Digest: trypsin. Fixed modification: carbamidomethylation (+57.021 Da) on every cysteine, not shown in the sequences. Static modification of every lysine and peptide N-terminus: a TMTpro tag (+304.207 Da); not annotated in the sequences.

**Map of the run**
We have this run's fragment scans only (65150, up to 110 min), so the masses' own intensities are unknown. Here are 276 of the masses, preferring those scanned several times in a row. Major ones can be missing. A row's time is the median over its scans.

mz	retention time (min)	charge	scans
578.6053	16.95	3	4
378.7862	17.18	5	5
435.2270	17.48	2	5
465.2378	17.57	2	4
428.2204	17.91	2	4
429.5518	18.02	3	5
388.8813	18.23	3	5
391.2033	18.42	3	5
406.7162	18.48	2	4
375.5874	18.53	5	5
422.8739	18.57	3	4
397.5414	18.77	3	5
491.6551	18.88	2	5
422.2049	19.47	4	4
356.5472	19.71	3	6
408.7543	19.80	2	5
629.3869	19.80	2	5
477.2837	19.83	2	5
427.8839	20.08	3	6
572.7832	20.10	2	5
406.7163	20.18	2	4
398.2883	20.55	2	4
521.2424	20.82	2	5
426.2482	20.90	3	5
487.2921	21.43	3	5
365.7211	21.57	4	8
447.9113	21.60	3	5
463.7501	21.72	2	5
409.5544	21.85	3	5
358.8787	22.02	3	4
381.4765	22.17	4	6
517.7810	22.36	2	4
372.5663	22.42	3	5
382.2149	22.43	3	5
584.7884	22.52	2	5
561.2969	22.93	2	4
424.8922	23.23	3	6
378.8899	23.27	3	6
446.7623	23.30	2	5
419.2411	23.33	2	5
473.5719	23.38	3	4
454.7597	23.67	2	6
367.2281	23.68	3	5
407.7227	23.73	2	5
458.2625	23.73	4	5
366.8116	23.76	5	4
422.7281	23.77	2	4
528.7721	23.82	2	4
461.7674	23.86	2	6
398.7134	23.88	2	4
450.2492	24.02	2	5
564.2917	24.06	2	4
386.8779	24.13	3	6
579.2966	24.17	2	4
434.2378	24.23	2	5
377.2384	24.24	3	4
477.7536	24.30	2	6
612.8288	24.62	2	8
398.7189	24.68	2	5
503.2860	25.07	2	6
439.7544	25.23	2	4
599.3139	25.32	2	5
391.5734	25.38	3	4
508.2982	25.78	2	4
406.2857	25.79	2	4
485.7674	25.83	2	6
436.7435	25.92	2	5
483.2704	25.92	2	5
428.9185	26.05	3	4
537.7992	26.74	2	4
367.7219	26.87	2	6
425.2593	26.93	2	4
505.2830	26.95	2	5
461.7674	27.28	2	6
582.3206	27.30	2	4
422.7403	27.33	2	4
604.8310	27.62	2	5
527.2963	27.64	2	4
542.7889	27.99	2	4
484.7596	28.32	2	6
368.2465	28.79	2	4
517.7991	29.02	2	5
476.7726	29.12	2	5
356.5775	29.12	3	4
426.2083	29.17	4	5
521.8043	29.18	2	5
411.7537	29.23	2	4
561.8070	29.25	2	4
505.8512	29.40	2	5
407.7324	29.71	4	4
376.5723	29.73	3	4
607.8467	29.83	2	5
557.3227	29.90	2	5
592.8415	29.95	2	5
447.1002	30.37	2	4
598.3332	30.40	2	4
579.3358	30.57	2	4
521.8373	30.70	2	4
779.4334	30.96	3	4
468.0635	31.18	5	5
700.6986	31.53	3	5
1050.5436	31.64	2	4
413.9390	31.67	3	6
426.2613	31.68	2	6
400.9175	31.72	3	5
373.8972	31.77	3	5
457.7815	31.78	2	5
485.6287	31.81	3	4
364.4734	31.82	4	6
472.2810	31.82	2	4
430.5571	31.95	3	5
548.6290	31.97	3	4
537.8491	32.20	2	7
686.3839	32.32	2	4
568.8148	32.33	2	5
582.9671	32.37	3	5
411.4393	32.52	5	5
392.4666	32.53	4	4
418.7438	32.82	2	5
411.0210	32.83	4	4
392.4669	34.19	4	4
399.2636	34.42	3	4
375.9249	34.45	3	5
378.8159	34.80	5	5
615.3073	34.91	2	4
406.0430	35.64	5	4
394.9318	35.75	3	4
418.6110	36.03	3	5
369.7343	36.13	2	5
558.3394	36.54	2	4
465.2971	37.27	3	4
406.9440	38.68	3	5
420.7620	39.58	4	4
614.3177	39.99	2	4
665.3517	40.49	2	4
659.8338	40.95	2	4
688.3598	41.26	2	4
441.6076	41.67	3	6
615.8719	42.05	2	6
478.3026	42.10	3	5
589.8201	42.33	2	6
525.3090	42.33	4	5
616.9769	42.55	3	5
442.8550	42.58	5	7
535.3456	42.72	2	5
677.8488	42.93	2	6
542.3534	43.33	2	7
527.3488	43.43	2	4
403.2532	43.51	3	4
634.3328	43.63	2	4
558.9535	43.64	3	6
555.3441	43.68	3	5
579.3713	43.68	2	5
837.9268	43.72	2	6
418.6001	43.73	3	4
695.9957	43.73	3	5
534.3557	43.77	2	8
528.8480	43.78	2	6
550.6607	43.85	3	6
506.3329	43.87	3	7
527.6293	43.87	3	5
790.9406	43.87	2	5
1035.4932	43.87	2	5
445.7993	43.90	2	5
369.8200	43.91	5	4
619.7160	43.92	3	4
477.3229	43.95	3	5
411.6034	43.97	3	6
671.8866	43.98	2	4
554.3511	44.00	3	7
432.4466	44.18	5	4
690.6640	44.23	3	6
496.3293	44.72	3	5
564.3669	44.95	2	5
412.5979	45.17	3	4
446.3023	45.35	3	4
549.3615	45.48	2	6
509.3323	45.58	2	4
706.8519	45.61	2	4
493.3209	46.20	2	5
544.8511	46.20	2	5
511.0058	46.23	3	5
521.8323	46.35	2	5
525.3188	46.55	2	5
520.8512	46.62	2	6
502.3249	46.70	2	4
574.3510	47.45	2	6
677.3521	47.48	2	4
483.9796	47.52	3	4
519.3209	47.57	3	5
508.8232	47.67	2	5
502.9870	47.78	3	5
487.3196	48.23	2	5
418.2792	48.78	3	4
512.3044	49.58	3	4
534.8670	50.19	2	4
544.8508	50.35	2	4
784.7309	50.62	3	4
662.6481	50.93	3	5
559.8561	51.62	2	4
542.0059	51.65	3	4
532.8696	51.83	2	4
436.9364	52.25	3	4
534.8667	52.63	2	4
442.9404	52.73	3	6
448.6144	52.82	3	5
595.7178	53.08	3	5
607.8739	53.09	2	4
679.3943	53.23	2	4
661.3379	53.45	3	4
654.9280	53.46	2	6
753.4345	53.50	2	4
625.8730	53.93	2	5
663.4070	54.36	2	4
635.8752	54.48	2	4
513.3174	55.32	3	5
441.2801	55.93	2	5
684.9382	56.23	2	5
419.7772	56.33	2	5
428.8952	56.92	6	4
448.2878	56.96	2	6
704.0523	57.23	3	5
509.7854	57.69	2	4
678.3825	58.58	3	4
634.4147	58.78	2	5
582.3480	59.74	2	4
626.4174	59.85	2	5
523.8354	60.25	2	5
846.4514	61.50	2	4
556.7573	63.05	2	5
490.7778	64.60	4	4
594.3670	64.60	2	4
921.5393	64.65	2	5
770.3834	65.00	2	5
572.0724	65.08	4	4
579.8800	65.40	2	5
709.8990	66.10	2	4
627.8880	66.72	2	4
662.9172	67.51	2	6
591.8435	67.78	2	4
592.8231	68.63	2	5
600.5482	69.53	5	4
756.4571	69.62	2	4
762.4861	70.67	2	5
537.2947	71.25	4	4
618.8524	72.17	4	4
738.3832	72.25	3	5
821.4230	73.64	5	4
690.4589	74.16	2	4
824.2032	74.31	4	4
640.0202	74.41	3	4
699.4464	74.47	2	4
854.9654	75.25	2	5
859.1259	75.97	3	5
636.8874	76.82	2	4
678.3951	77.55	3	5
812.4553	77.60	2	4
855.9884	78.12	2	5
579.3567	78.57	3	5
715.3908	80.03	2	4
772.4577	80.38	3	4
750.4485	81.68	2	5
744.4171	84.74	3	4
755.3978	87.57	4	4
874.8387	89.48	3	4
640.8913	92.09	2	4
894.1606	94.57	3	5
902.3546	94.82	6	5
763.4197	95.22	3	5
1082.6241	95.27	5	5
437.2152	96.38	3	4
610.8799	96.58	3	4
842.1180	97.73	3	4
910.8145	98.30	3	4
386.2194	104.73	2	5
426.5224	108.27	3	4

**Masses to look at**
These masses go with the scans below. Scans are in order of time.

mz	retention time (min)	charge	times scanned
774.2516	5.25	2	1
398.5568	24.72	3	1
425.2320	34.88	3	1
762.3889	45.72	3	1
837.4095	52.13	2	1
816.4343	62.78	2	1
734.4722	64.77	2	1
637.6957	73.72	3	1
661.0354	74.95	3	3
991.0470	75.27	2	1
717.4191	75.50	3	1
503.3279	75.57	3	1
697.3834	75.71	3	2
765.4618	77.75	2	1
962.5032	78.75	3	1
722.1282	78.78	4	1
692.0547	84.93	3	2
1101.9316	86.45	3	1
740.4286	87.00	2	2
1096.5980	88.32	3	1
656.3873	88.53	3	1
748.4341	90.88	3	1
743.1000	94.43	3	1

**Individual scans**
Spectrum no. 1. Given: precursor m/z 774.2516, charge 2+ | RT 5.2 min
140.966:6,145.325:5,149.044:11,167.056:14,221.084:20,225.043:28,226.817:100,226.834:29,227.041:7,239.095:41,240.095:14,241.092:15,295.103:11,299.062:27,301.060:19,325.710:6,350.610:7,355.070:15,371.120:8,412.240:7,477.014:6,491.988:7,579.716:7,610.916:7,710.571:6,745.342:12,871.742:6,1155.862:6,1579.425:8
Ions assigned: -
Putative peptide: no peptide assigned

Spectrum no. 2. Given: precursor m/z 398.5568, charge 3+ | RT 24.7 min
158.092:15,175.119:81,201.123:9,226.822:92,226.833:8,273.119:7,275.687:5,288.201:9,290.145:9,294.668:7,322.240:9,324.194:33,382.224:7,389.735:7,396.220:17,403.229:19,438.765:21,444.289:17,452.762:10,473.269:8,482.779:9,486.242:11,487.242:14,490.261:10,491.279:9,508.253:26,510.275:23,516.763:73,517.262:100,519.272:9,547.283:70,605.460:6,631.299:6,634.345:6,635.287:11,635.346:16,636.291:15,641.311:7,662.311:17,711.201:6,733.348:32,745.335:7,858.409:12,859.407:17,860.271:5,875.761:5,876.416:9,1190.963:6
Ions assigned:
y1 175.12
y2 290.15
y3 403.23
y4 490.26
y5 547.28
y6 662.31
y7 733.35
b3++ 324.19
b5++ 396.22
b6++ 452.76
b7++ 510.28
y1-NH3 158.09
y2-NH3 273.12
Putative peptide: RADGSLDR
Posterior probability: 99%

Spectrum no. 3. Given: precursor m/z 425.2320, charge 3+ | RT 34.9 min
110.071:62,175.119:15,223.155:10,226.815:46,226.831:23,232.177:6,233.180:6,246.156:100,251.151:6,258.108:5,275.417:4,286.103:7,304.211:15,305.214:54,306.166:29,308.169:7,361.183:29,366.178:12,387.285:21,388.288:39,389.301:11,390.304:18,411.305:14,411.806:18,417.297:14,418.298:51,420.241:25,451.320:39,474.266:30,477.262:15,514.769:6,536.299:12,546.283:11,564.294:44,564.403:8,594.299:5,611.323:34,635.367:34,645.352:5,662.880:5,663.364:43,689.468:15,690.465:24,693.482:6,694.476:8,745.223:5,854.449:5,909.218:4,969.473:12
Ions assigned:
y1 175.12
y2 246.16
y3 361.18
y4 474.27
y5 611.32
y5++ 306.17
y8 854.45
b1 420.24
b2 477.26
b3 564.29
b4 663.36
b7++ 514.77
y5-NH3 594.30
b3-H2O 546.28
b4-H2O 645.35
a3 536.30
a4 635.37
HI-CO internal 223.16
HI internal 251.15
HID internal 366.18
immonium H 110.07
tag ion 305.21
Putative peptide: N(+0.98)GSVHIDAR
Posterior probability: 99%

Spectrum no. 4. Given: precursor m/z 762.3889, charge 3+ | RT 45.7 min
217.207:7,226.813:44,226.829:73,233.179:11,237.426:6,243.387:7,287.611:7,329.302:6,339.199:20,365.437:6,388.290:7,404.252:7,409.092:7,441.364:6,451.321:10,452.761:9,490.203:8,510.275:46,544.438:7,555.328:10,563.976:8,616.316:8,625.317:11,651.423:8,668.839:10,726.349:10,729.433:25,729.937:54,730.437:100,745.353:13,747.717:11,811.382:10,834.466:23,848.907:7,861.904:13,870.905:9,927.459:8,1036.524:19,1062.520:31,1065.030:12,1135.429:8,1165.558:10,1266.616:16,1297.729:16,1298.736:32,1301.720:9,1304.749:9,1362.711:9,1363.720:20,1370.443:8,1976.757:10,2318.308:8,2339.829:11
Ions assigned:
y8 834.47
y10 1036.52
y11 1165.56
y12 1266.62
b3++ 339.20
b5++ 452.76
b6++ 510.28
b8++ 625.32
b9++ 668.84
b10++ 726.35
b13++ 870.91
b14++ 927.46
y7-H2O 729.43
b8-H2O++ 616.32
b12-H2O++ 811.38
b13-H2O++ 861.90
Putative peptide: RTDLNDTESDSTTLVASR
Posterior probability: 99%

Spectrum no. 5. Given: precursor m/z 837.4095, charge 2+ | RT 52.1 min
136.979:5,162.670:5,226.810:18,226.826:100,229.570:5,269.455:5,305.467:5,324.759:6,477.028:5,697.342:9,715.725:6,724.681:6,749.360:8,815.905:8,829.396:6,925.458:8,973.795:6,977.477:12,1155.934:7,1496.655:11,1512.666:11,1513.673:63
Ions assigned:
y6 749.36
y8 977.48
b3 697.34
b5 925.46
Putative peptide: YNDVEVNEMTR
Posterior probability: 60%
Other contenders: none of these [40%]

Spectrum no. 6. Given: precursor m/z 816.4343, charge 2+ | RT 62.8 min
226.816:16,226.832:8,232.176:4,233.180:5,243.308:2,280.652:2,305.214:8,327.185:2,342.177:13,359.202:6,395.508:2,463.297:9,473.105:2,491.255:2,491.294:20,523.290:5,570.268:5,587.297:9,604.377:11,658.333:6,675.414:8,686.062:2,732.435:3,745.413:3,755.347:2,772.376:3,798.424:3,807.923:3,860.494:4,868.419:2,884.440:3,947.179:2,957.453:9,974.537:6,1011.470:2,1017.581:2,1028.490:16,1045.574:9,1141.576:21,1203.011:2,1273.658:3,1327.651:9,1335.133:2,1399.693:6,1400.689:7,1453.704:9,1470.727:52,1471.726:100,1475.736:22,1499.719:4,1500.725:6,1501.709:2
Ions assigned:
y3 359.20
y5 587.30
y6 658.33
y7 772.38
y9 957.45
y10 1028.49
y11 1141.58
b1 491.29
b2 604.38
b3 675.41
b4 732.44
b5 860.49
b6 974.54
b7 1045.57
b9 1273.66
y3-NH3 342.18
y5-NH3 570.27
y7-NH3 755.35
y10-NH3 1011.47
a1 463.30
a7 1017.58
p-NH3++ 807.92
tag ion 305.21
Putative peptide: WLAGQNAPMPSR
Posterior probability: 99%

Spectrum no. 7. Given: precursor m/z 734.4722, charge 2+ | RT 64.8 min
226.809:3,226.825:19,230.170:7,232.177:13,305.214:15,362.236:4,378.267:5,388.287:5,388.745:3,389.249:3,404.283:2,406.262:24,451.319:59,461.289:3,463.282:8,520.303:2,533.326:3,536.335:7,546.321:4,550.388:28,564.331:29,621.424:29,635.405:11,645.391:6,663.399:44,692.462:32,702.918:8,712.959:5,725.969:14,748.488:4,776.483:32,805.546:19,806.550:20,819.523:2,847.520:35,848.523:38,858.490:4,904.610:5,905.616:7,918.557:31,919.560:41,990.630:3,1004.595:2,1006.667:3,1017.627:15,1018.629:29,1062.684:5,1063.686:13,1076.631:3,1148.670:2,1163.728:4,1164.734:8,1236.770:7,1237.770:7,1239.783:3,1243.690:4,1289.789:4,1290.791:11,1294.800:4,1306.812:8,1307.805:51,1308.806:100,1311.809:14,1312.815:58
Ions assigned:
y1 451.32
y2 550.39
y3 621.42
y4 692.46
y5 805.55
y6 904.61
y8 1062.68
b1 406.26
b2 463.28
b3 564.33
b4 663.40
b5 776.48
b6 847.52
b7 918.56
b8 1017.63
b3-H2O 546.32
b4-H2O 645.39
a1 378.27
a3 536.34
a4 635.41
a5 748.49
a6 819.52
tag ion 305.21
y5 isotope 806.55
b6 isotope 848.52
Putative peptide: TGTVLAAVK
Posterior probability: 99%

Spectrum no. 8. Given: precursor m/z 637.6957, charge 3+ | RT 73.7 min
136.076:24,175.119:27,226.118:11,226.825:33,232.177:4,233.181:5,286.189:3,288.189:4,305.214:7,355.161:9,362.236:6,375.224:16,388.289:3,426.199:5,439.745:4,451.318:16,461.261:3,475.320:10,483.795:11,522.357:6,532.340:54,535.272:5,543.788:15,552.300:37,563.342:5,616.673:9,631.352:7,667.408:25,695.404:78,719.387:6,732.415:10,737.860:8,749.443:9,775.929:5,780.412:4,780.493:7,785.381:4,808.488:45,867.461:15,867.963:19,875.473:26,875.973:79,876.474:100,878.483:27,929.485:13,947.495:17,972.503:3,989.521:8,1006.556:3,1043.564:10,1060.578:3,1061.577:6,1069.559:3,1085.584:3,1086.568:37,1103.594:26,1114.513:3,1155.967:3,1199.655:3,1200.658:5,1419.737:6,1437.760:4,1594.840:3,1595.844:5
Ions assigned:
y1 175.12
y6 749.44
y6++ 375.22
y7 878.48
y7++ 439.75
y9 1103.59
y9++ 552.30
b1 362.24
b2 475.32
b3 532.34
b4 695.40
b5 808.49
y3-NH3 461.26
y6-NH3 732.42
y8-NH3 989.52
y9-H2O 1085.58
y9-NH3 1086.57
y9-NH3++ 543.79
y10-NH3 1199.66
y12-NH3 1419.74
a4 667.41
a5 780.49
PQ internal 226.12
PQE internal 355.16
PQEA internal 426.20
immonium Y 136.08
tag ion 305.21
Putative peptide: GIGYLPQEASIFRR
Posterior probability: 99%

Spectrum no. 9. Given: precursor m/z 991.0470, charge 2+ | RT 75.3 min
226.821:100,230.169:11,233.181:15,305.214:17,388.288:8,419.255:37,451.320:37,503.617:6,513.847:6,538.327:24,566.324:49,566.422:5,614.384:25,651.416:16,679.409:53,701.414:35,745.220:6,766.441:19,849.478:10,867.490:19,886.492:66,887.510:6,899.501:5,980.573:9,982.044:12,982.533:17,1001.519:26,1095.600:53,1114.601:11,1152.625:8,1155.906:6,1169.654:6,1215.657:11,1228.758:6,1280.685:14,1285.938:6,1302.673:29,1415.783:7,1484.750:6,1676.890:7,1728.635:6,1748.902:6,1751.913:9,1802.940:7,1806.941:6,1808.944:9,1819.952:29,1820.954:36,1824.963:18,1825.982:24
Ions assigned:
y1 451.32
y2 614.38
y3 701.41
y5 886.49
y6 1001.52
y7 1114.60
y8 1215.66
y9 1302.67
y10 1415.78
b1 419.26
b2 566.32
b3 679.41
b4 766.44
b5 867.49
b6 980.57
b7 1095.60
b8 1152.63
b9 1280.69
b5-H2O 849.48
a2 538.33
a3 651.42
p-H2O++ 982.04
p-NH3++ 982.53
tag ion 305.21
Putative peptide: NFISTLDGQSYK
Posterior probability: 99%

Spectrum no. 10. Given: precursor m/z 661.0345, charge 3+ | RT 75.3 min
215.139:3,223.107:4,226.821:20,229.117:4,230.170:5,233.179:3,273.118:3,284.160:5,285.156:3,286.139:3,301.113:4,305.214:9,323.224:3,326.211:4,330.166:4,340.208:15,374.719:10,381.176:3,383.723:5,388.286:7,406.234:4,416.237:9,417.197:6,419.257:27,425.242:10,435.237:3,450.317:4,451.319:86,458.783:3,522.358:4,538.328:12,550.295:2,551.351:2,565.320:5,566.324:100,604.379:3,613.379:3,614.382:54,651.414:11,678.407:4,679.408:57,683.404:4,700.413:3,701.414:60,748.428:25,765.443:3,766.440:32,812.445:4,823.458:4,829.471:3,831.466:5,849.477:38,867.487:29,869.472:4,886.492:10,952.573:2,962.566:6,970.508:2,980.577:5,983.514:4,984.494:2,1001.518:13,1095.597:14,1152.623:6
Same neutral mass as scan 9, in a different charge state and at about the same time. Shared peaks include scan 9's b6, b7, b8, y1, y2, y3, y5 and y6.
Ions assigned:
y1 451.32
y2 614.38
y3 701.41
y4 829.47
y5 886.49
y6 1001.52
b1 419.26
b2 566.32
b3 679.41
b4 766.44
b5 867.49
b6 980.58
b7 1095.60
b8 1152.62
y3-H2O 683.40
y4-NH3 812.45
y4-H2O++ 406.23
y5-NH3 869.47
y5-NH3++ 435.24
y6-H2O 983.51
y6-NH3 984.49
b4-H2O 748.43
b5-H2O 849.48
b6-H2O 962.57
a2 538.33
a3 651.41
a6 952.57
TL internal 215.14
LD internal 229.12
GQS internal 273.12
LDG internal 286.14
DGQ internal 301.11
TLD internal 330.17
STLD internal 417.20
tag ion 305.21
Putative peptide: NFISTLDGQSYK
Posterior probability: 99%

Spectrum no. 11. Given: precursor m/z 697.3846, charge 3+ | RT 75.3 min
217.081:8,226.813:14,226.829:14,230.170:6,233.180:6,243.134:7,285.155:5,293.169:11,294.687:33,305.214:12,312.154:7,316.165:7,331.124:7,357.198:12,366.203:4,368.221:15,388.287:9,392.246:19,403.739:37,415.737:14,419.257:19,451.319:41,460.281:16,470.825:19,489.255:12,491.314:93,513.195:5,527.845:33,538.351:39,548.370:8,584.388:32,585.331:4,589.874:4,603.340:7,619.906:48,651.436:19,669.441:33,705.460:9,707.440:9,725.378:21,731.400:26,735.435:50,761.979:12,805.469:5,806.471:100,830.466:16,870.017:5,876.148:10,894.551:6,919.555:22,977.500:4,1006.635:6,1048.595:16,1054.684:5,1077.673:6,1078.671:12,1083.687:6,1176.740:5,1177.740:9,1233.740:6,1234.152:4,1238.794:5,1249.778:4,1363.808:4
Ions assigned:
y1 451.32
y2 538.35
y3 651.44
b1 419.26
b3 603.34
b4 731.40
b5 830.47
b6 977.50
b3-H2O 585.33
tag ion 305.21
Putative peptide: NPSQVM(+15.99)LDSFISK
Posterior probability: 99%
Further peaks fit a co-eluting peptide: SVPFALESENAVALNGKK, charge 4, m/z 697.41; its peaks: b2 491.31, b4 735.44, b5 806.47, b6 919.56, b7 1048.60, y4 1054.68

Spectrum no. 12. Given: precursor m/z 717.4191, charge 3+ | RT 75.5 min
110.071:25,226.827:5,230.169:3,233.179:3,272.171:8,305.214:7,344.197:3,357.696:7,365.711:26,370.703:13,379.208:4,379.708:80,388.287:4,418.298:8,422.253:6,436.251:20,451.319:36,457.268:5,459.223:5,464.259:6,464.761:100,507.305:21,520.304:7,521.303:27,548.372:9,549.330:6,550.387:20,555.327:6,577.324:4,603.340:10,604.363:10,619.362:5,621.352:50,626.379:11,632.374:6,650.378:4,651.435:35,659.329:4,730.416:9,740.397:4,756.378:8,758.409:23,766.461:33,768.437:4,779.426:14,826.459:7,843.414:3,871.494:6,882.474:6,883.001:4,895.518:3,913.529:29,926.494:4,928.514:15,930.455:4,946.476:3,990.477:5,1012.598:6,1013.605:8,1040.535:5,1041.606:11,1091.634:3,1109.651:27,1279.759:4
Ions assigned:
y1 451.32
y2 550.39
y3 651.44
y4 766.46
y5 913.53
y5++ 457.27
y6 1012.60
y7 1109.65
y7++ 555.33
y9 1279.76
b3 520.30
b4 621.35
b5 758.41
b5++ 379.71
b6 871.49
b6++ 436.25
b7 928.51
b7++ 464.76
b8 1041.61
b8++ 521.30
b10++ 619.36
y5-H2O 895.52
y7-H2O 1091.63
b4-H2O 603.34
b5-H2O 740.40
b5-H2O++ 370.70
a5 730.42
a8 1013.61
PVF internal 344.20
PVFN(+0.98) internal 459.22
immonium H 110.07
tag ion 305.21
Putative peptide: GGTTHIGLPVFN(+0.98)TVK
Posterior probability: 99%

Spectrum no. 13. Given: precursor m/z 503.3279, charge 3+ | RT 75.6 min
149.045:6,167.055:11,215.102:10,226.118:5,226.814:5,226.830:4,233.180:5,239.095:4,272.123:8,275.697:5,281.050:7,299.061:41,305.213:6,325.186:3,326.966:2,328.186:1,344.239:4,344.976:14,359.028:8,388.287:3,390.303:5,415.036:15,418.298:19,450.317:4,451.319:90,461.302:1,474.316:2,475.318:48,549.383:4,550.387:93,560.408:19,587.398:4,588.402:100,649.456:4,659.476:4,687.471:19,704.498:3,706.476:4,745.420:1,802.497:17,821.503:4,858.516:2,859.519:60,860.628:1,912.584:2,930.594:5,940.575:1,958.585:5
Ions assigned:
y1 451.32
y2 550.39
y2++ 275.70
y3 649.46
y4 706.48
y5 821.50
b1 418.30
b2 475.32
b3 588.40
b4 687.47
b5 802.50
b6 859.52
b7 958.59
b7-H2O 940.58
a1 390.30
a3 560.41
a4 659.48
a7 930.59
VD internal 215.10
VDG internal 272.12
LVD internal 328.19
tag ion 305.21
Putative peptide: IGLVDGVVK
Posterior probability: 99%

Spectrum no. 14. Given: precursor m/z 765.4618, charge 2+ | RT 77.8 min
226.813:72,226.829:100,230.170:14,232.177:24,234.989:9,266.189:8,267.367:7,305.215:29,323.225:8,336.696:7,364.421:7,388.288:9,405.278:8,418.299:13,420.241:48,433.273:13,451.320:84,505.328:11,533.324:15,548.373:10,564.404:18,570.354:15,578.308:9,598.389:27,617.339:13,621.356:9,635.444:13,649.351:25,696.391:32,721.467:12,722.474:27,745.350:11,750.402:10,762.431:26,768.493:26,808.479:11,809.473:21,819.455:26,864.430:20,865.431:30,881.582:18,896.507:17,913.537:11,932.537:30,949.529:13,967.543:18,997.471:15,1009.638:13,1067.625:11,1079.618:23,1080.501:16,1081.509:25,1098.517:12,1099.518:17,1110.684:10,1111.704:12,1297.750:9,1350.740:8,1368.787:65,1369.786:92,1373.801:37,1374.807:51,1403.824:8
Ions assigned:
y1 451.32
y2 598.39
y4 768.49
y5 881.58
y7 1009.64
y8 1110.68
b1 420.24
b3 578.31
b4 649.35
b5 762.43
b6 819.46
b7 932.54
a4 621.36
tag ion 305.22
Putative peptide: DTGALGLFK
Posterior probability: 99%
Further peaks fit a co-eluting peptide: DLYLSALK, charge 2, m/z 765.97; its peaks: b2 533.32, y2 564.40, y3 635.44, b3 696.39, y4 722.47, b4 809.47, b5 896.51, b6 967.54, y7 1111.70

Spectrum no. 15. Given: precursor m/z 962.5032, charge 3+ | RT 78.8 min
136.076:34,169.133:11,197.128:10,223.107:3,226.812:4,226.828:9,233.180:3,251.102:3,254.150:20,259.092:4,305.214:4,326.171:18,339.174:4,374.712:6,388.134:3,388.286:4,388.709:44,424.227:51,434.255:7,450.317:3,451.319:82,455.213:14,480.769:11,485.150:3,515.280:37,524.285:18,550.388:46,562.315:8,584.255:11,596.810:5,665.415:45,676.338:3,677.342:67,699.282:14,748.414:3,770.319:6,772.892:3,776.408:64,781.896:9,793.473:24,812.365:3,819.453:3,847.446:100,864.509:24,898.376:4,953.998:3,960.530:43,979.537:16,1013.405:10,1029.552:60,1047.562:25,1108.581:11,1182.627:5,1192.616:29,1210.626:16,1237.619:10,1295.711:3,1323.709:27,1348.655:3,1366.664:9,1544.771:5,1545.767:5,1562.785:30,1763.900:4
Ions assigned:
y1 451.32
y2 550.39
y3 665.42
y4 793.47
y5 864.51
y6 979.54
y7 1108.58
y8 1237.62
y9 1366.66
y11 1562.79
y11++ 781.90
b1 434.26
b3 562.32
b4 677.34
b5 776.41
b6 847.45
b7 960.53
b8 1047.56
b9 1210.63
b10 1323.71
y9-H2O 1348.66
y11-H2O 1544.77
y11-NH3 1545.77
y11-H2O++ 772.89
b8-H2O 1029.55
b9-H2O 1192.62
a5 748.41
a6 819.45
a9 1182.63
a10 1295.71
PV-CO internal 169.13
PV internal 197.13
SY-CO internal 223.11
SY internal 251.10
EE internal 259.09
PVE internal 326.17
EEE internal 388.13
PVEE internal 455.21
PVEEE internal 584.26
PVEEED internal 699.28
immonium Y 136.08
tag ion 305.21
Putative peptide: EGADVAISYLPVEEEDAQDVK
Posterior probability: 99%

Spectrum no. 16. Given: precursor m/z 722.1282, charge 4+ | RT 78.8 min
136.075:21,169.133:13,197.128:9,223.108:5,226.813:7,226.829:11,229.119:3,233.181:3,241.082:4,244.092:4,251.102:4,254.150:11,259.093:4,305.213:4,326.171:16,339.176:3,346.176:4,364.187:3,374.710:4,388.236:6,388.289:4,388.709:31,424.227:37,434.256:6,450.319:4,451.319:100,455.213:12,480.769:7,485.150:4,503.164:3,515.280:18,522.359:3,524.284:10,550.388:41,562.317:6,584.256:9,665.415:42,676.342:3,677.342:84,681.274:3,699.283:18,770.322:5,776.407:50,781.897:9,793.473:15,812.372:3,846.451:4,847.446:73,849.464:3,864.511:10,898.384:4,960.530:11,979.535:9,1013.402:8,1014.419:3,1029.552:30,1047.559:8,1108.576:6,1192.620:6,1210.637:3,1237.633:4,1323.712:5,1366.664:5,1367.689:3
Same neutral mass as scan 15, at another charge and at about the same time. The peaks in common include scan 15's y2, y3, y4, y5, y6, y7, y9 and y11++.
Ions assigned:
y1 451.32
y2 550.39
y3 665.42
y4 793.47
y5 864.51
y6 979.54
y7 1108.58
y9 1366.66
y11++ 781.90
b1 434.26
b3 562.32
b4 677.34
b5 776.41
b6 847.45
b7 960.53
b8 1047.56
b9 1210.64
b10 1323.71
y4-H2O++ 388.24
b8-H2O 1029.55
b9-H2O 1192.62
PV-CO internal 169.13
PV internal 197.13
SY-CO internal 223.11
VE internal 229.12
EE-H2O internal 241.08
QD internal 244.09
SY internal 251.10
EE internal 259.09
PVE internal 326.17
ISY-H2O internal 346.18
ISY internal 364.19
PVEE internal 455.21
EEED internal 503.16
PVEEE internal 584.26
PVEEED internal 699.28
immonium Y 136.08
tag ion 305.21
Putative peptide: EGADVAISYLPVEEEDAQDVK
Posterior probability: 99%

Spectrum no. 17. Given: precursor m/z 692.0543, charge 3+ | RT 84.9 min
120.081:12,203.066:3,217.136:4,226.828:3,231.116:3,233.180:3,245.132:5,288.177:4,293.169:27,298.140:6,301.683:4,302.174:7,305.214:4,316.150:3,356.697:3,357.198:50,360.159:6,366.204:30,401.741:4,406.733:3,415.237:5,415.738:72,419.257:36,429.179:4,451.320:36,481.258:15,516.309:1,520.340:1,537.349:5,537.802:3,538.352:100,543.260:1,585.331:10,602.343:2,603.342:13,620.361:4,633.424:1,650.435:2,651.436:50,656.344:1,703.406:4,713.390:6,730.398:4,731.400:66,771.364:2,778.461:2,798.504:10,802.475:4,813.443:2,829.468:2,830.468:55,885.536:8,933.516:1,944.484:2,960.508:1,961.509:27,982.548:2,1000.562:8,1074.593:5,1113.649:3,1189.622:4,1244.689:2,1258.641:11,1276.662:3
Against scan 11, the neutral mass is about 15.99 Da lighter. Shared peaks include that scan's b1, b3, b4, b5, y1, y2 and y3. Shifted by that mass: that scan's b6 to 961.51.
Ions assigned:
y1 451.32
y2 538.35
y3 651.44
y4 798.50
y5 885.54
y6 1000.56
y7 1113.65
y8 1244.69
b1 419.26
b2 516.31
b3 603.34
b4 731.40
b5 830.47
b6 961.51
b7 1074.59
b8 1189.62
b9 1276.66
y2-H2O 520.34
y3-H2O 633.42
y6-H2O 982.55
b3-H2O 585.33
b4-H2O 713.39
b5-NH3 813.44
b6-NH3 944.48
b9-H2O 1258.64
a4 703.41
a5 802.48
a6 933.52
DS internal 203.07
ML-CO internal 217.14
VM internal 231.12
ML internal 245.13
LDS-H2O internal 298.14
LDS internal 316.15
MLD internal 360.16
PSQVM internal 543.26
PSQVML internal 656.34
immonium F 120.08
tag ion 305.21
Putative peptide: NPSQVMLDSFISK
Posterior probability: 99%

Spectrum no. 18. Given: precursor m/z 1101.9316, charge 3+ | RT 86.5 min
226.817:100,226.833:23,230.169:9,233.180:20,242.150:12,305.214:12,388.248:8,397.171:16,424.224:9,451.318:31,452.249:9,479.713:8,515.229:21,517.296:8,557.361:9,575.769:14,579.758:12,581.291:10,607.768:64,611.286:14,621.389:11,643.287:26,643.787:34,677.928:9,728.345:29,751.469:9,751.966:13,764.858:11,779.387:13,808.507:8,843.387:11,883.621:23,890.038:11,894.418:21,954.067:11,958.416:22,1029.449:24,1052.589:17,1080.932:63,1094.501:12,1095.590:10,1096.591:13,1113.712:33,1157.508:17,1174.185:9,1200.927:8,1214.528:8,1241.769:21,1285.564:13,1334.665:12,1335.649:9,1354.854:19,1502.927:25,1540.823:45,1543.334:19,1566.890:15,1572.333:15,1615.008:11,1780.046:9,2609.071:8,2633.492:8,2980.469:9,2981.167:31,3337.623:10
Ions assigned:
y1 451.32
y2 883.62
y4 1113.71
y4++ 557.36
y5 1241.77
y5++ 621.39
y6 1354.85
y6++ 677.93
y7++ 751.47
y8 1615.01
b1 452.25
b2 581.29
b4 843.39
b5 958.42
b6 1029.45
b7 1157.51
b8 1214.53
b9 1285.56
b2-CH4SO 517.30
b4-CH4SO 779.39
b5-CH4SO 894.42
GAL internal 242.15
YLF internal 424.22
tag ion 305.21
y7++ isotope 751.97
Putative peptide: M(+15.99)EFDDAQGALGAYLFLQTEKK
Posterior probability: 99%

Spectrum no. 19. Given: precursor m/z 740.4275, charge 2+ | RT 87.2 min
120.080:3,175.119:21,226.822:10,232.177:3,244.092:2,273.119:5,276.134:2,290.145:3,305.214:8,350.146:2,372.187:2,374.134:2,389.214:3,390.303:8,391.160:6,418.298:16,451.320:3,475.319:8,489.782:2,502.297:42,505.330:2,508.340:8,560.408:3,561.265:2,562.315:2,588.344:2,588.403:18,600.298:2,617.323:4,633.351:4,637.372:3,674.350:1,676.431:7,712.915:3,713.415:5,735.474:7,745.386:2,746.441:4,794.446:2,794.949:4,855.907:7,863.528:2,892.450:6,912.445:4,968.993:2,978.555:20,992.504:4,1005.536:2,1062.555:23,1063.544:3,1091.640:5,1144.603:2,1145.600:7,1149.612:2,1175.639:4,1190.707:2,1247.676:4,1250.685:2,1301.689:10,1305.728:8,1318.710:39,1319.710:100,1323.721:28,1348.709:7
Ions assigned:
y1 175.12
y2 290.15
y3 389.21
y4 502.30
y5 617.32
y6 745.39
y7 892.45
y8 1005.54
y9 1062.56
b1 418.30
b2 475.32
b3 588.40
b4 735.47
b5 863.53
b6 978.56
b7 1091.64
b8 1190.71
b9 1305.73
y2-NH3 273.12
y3-NH3 372.19
y5-NH3 600.30
a1 390.30
a3 560.41
QD internal 244.09
FQ internal 276.13
FQD internal 391.16
immonium F 120.08
tag ion 305.21
Putative peptide: IGIFQDLVDR
Posterior probability: 99%

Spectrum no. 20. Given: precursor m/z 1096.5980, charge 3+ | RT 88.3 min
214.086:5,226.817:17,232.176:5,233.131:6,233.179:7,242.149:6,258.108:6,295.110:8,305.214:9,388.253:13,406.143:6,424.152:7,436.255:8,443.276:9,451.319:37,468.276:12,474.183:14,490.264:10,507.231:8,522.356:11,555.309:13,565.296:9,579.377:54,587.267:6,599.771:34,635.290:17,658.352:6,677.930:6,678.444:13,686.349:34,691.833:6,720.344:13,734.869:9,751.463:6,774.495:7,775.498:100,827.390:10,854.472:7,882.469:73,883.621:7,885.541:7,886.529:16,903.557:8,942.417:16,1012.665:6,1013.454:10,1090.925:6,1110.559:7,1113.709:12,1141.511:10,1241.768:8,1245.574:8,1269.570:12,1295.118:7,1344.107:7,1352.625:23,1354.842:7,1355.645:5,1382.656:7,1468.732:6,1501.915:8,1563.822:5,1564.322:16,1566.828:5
Compared with scan 18, the neutral mass is about 16.00 Da lighter. The peaks in common include scan 18's y1, y2, y4, y5, y6, y6++ and y7++. Shifted by that mass: scan 18's b1 to 436.26, b2 to 565.30, b4 to 827.39, b5 to 942.42, b6 to 1013.45.
Ions assigned:
y1 451.32
y2 883.62
y3 1012.67
y4 1113.71
y5 1241.77
y6 1354.84
y6++ 677.93
y7 1501.92
y7++ 751.46
b1 436.26
b2 565.30
b4 827.39
b5 942.42
b6 1013.45
b7 1141.51
b9 1269.57
b10 1382.66
p-NH3+++ 1090.93
GAL internal 242.15
FLQT internal 490.26
tag ion 305.21
Putative peptide: MEFDDAQGALGAYLFLQTEKK
Posterior probability: 99%
Further peaks fit a co-eluting peptide: YSMPVPMMNIINGGEHADNNVDIQEFM(+15.99)IQPVGAK, charge 4, m/z 1096.80; its peaks: y2 522.36, b2 555.31, y3 579.38, y4 678.44, b3 686.35, y5 775.50, b5 882.47, y6 903.56, b7 1110.56, b9 1355.65, b10 1468.73

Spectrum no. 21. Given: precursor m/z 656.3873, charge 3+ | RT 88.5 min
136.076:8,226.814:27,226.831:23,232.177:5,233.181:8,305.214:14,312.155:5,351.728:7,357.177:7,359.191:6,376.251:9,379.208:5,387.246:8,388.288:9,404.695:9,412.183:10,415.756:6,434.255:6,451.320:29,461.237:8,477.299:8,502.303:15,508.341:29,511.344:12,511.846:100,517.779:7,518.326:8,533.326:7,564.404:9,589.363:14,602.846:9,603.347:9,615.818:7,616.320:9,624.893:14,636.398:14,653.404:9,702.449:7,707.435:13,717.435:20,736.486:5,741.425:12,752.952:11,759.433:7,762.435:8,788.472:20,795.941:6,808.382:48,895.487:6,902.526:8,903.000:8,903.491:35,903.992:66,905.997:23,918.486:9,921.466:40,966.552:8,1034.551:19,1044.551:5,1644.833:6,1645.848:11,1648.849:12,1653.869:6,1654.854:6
Ions assigned:
y1 451.32
y2 508.34
y3 636.40
y4 707.44
b1 434.26
b2 533.33
b4 808.38
b5 921.47
b6 1034.55
tag ion 305.21
Putative peptide: EVCDLLLLAQGK
Posterior probability: 99%

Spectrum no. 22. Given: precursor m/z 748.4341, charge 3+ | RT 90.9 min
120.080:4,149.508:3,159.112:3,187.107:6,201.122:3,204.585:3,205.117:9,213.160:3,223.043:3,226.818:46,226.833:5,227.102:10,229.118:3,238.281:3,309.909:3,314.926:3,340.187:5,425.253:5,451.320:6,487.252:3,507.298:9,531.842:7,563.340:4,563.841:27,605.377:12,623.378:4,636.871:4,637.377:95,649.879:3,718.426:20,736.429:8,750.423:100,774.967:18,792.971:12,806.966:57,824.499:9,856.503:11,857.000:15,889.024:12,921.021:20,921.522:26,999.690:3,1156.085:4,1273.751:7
Ions assigned:
y2 205.12
b3++ 507.30
b4++ 563.84
b5 1273.75
b5++ 637.38
b7++ 750.42
b8++ 806.97
b9++ 856.50
b10++ 921.02
y2-H2O 187.11
VE-CO internal 201.12
IV internal 213.16
PE internal 227.10
VE internal 229.12
PEI internal 340.19
ELFP internal 487.25
immonium F 120.08
b9++ isotope 857.00
b10++ isotope 921.52
Putative peptide: M(+15.99)KELFPEIVEVVSV
Posterior probability: 99%

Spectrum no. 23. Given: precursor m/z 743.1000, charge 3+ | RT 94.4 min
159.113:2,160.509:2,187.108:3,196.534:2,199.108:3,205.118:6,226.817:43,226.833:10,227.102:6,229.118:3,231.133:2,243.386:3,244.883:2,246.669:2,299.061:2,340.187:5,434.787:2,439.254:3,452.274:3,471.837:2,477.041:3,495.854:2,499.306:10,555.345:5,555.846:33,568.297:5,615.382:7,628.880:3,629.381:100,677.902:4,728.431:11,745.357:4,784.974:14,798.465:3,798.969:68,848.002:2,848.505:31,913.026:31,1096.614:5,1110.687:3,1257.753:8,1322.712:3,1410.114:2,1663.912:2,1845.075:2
Compared with scan 22, the neutral mass is about 16.00 Da lighter. Shared peaks include scan 22's y2. Moved by the same mass, divided by the ion's charge: that scan's b3++ to 499.31, b4++ to 555.85, b5 to 1257.75, b5++ to 629.38, b8++ to 798.97.
Ions assigned:
y2 205.12
b2++ 434.79
b3++ 499.31
b4 1110.69
b4++ 555.85
b5 1257.75
b5++ 629.38
b6++ 677.90
b8++ 798.97
b9++ 848.51
b10++ 913.03
y2-H2O 187.11
PE-CO internal 199.11
PE internal 227.10
VE internal 229.12
PEI internal 340.19
PEIV internal 439.25
PEIVE internal 568.30
Putative peptide: MKELFPEIVEVVSV
Posterior probability: 99%

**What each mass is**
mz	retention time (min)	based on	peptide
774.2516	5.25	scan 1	not assigned
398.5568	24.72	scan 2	RADGSLDR
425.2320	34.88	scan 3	N(+0.98)GSVHIDAR
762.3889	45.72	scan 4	RTDLNDTESDSTTLVASR
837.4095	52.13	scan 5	YNDVEVNEMTR (uncertain)
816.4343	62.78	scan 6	WLAGQNAPMPSR
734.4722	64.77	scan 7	TGTVLAAVK
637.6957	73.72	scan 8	GIGYLPQEASIFRR
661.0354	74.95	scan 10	NFISTLDGQSYK
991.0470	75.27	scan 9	NFISTLDGQSYK
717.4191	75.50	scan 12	GGTTHIGLPVFN(+0.98)TVK
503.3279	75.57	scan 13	IGLVDGVVK
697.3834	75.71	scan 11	NPSQVM(+15.99)LDSFISK
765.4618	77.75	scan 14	DTGALGLFK
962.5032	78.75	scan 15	EGADVAISYLPVEEEDAQDVK
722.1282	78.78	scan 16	EGADVAISYLPVEEEDAQDVK
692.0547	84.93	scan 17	NPSQVMLDSFISK
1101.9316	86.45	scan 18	M(+15.99)EFDDAQGALGAYLFLQTEKK
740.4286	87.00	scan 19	IGIFQDLVDR
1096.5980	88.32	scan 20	MEFDDAQGALGAYLFLQTEKK
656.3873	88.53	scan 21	EVCDLLLLAQGK
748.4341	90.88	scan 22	M(+15.99)KELFPEIVEVVSV
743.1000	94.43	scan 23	MKELFPEIVEVVSV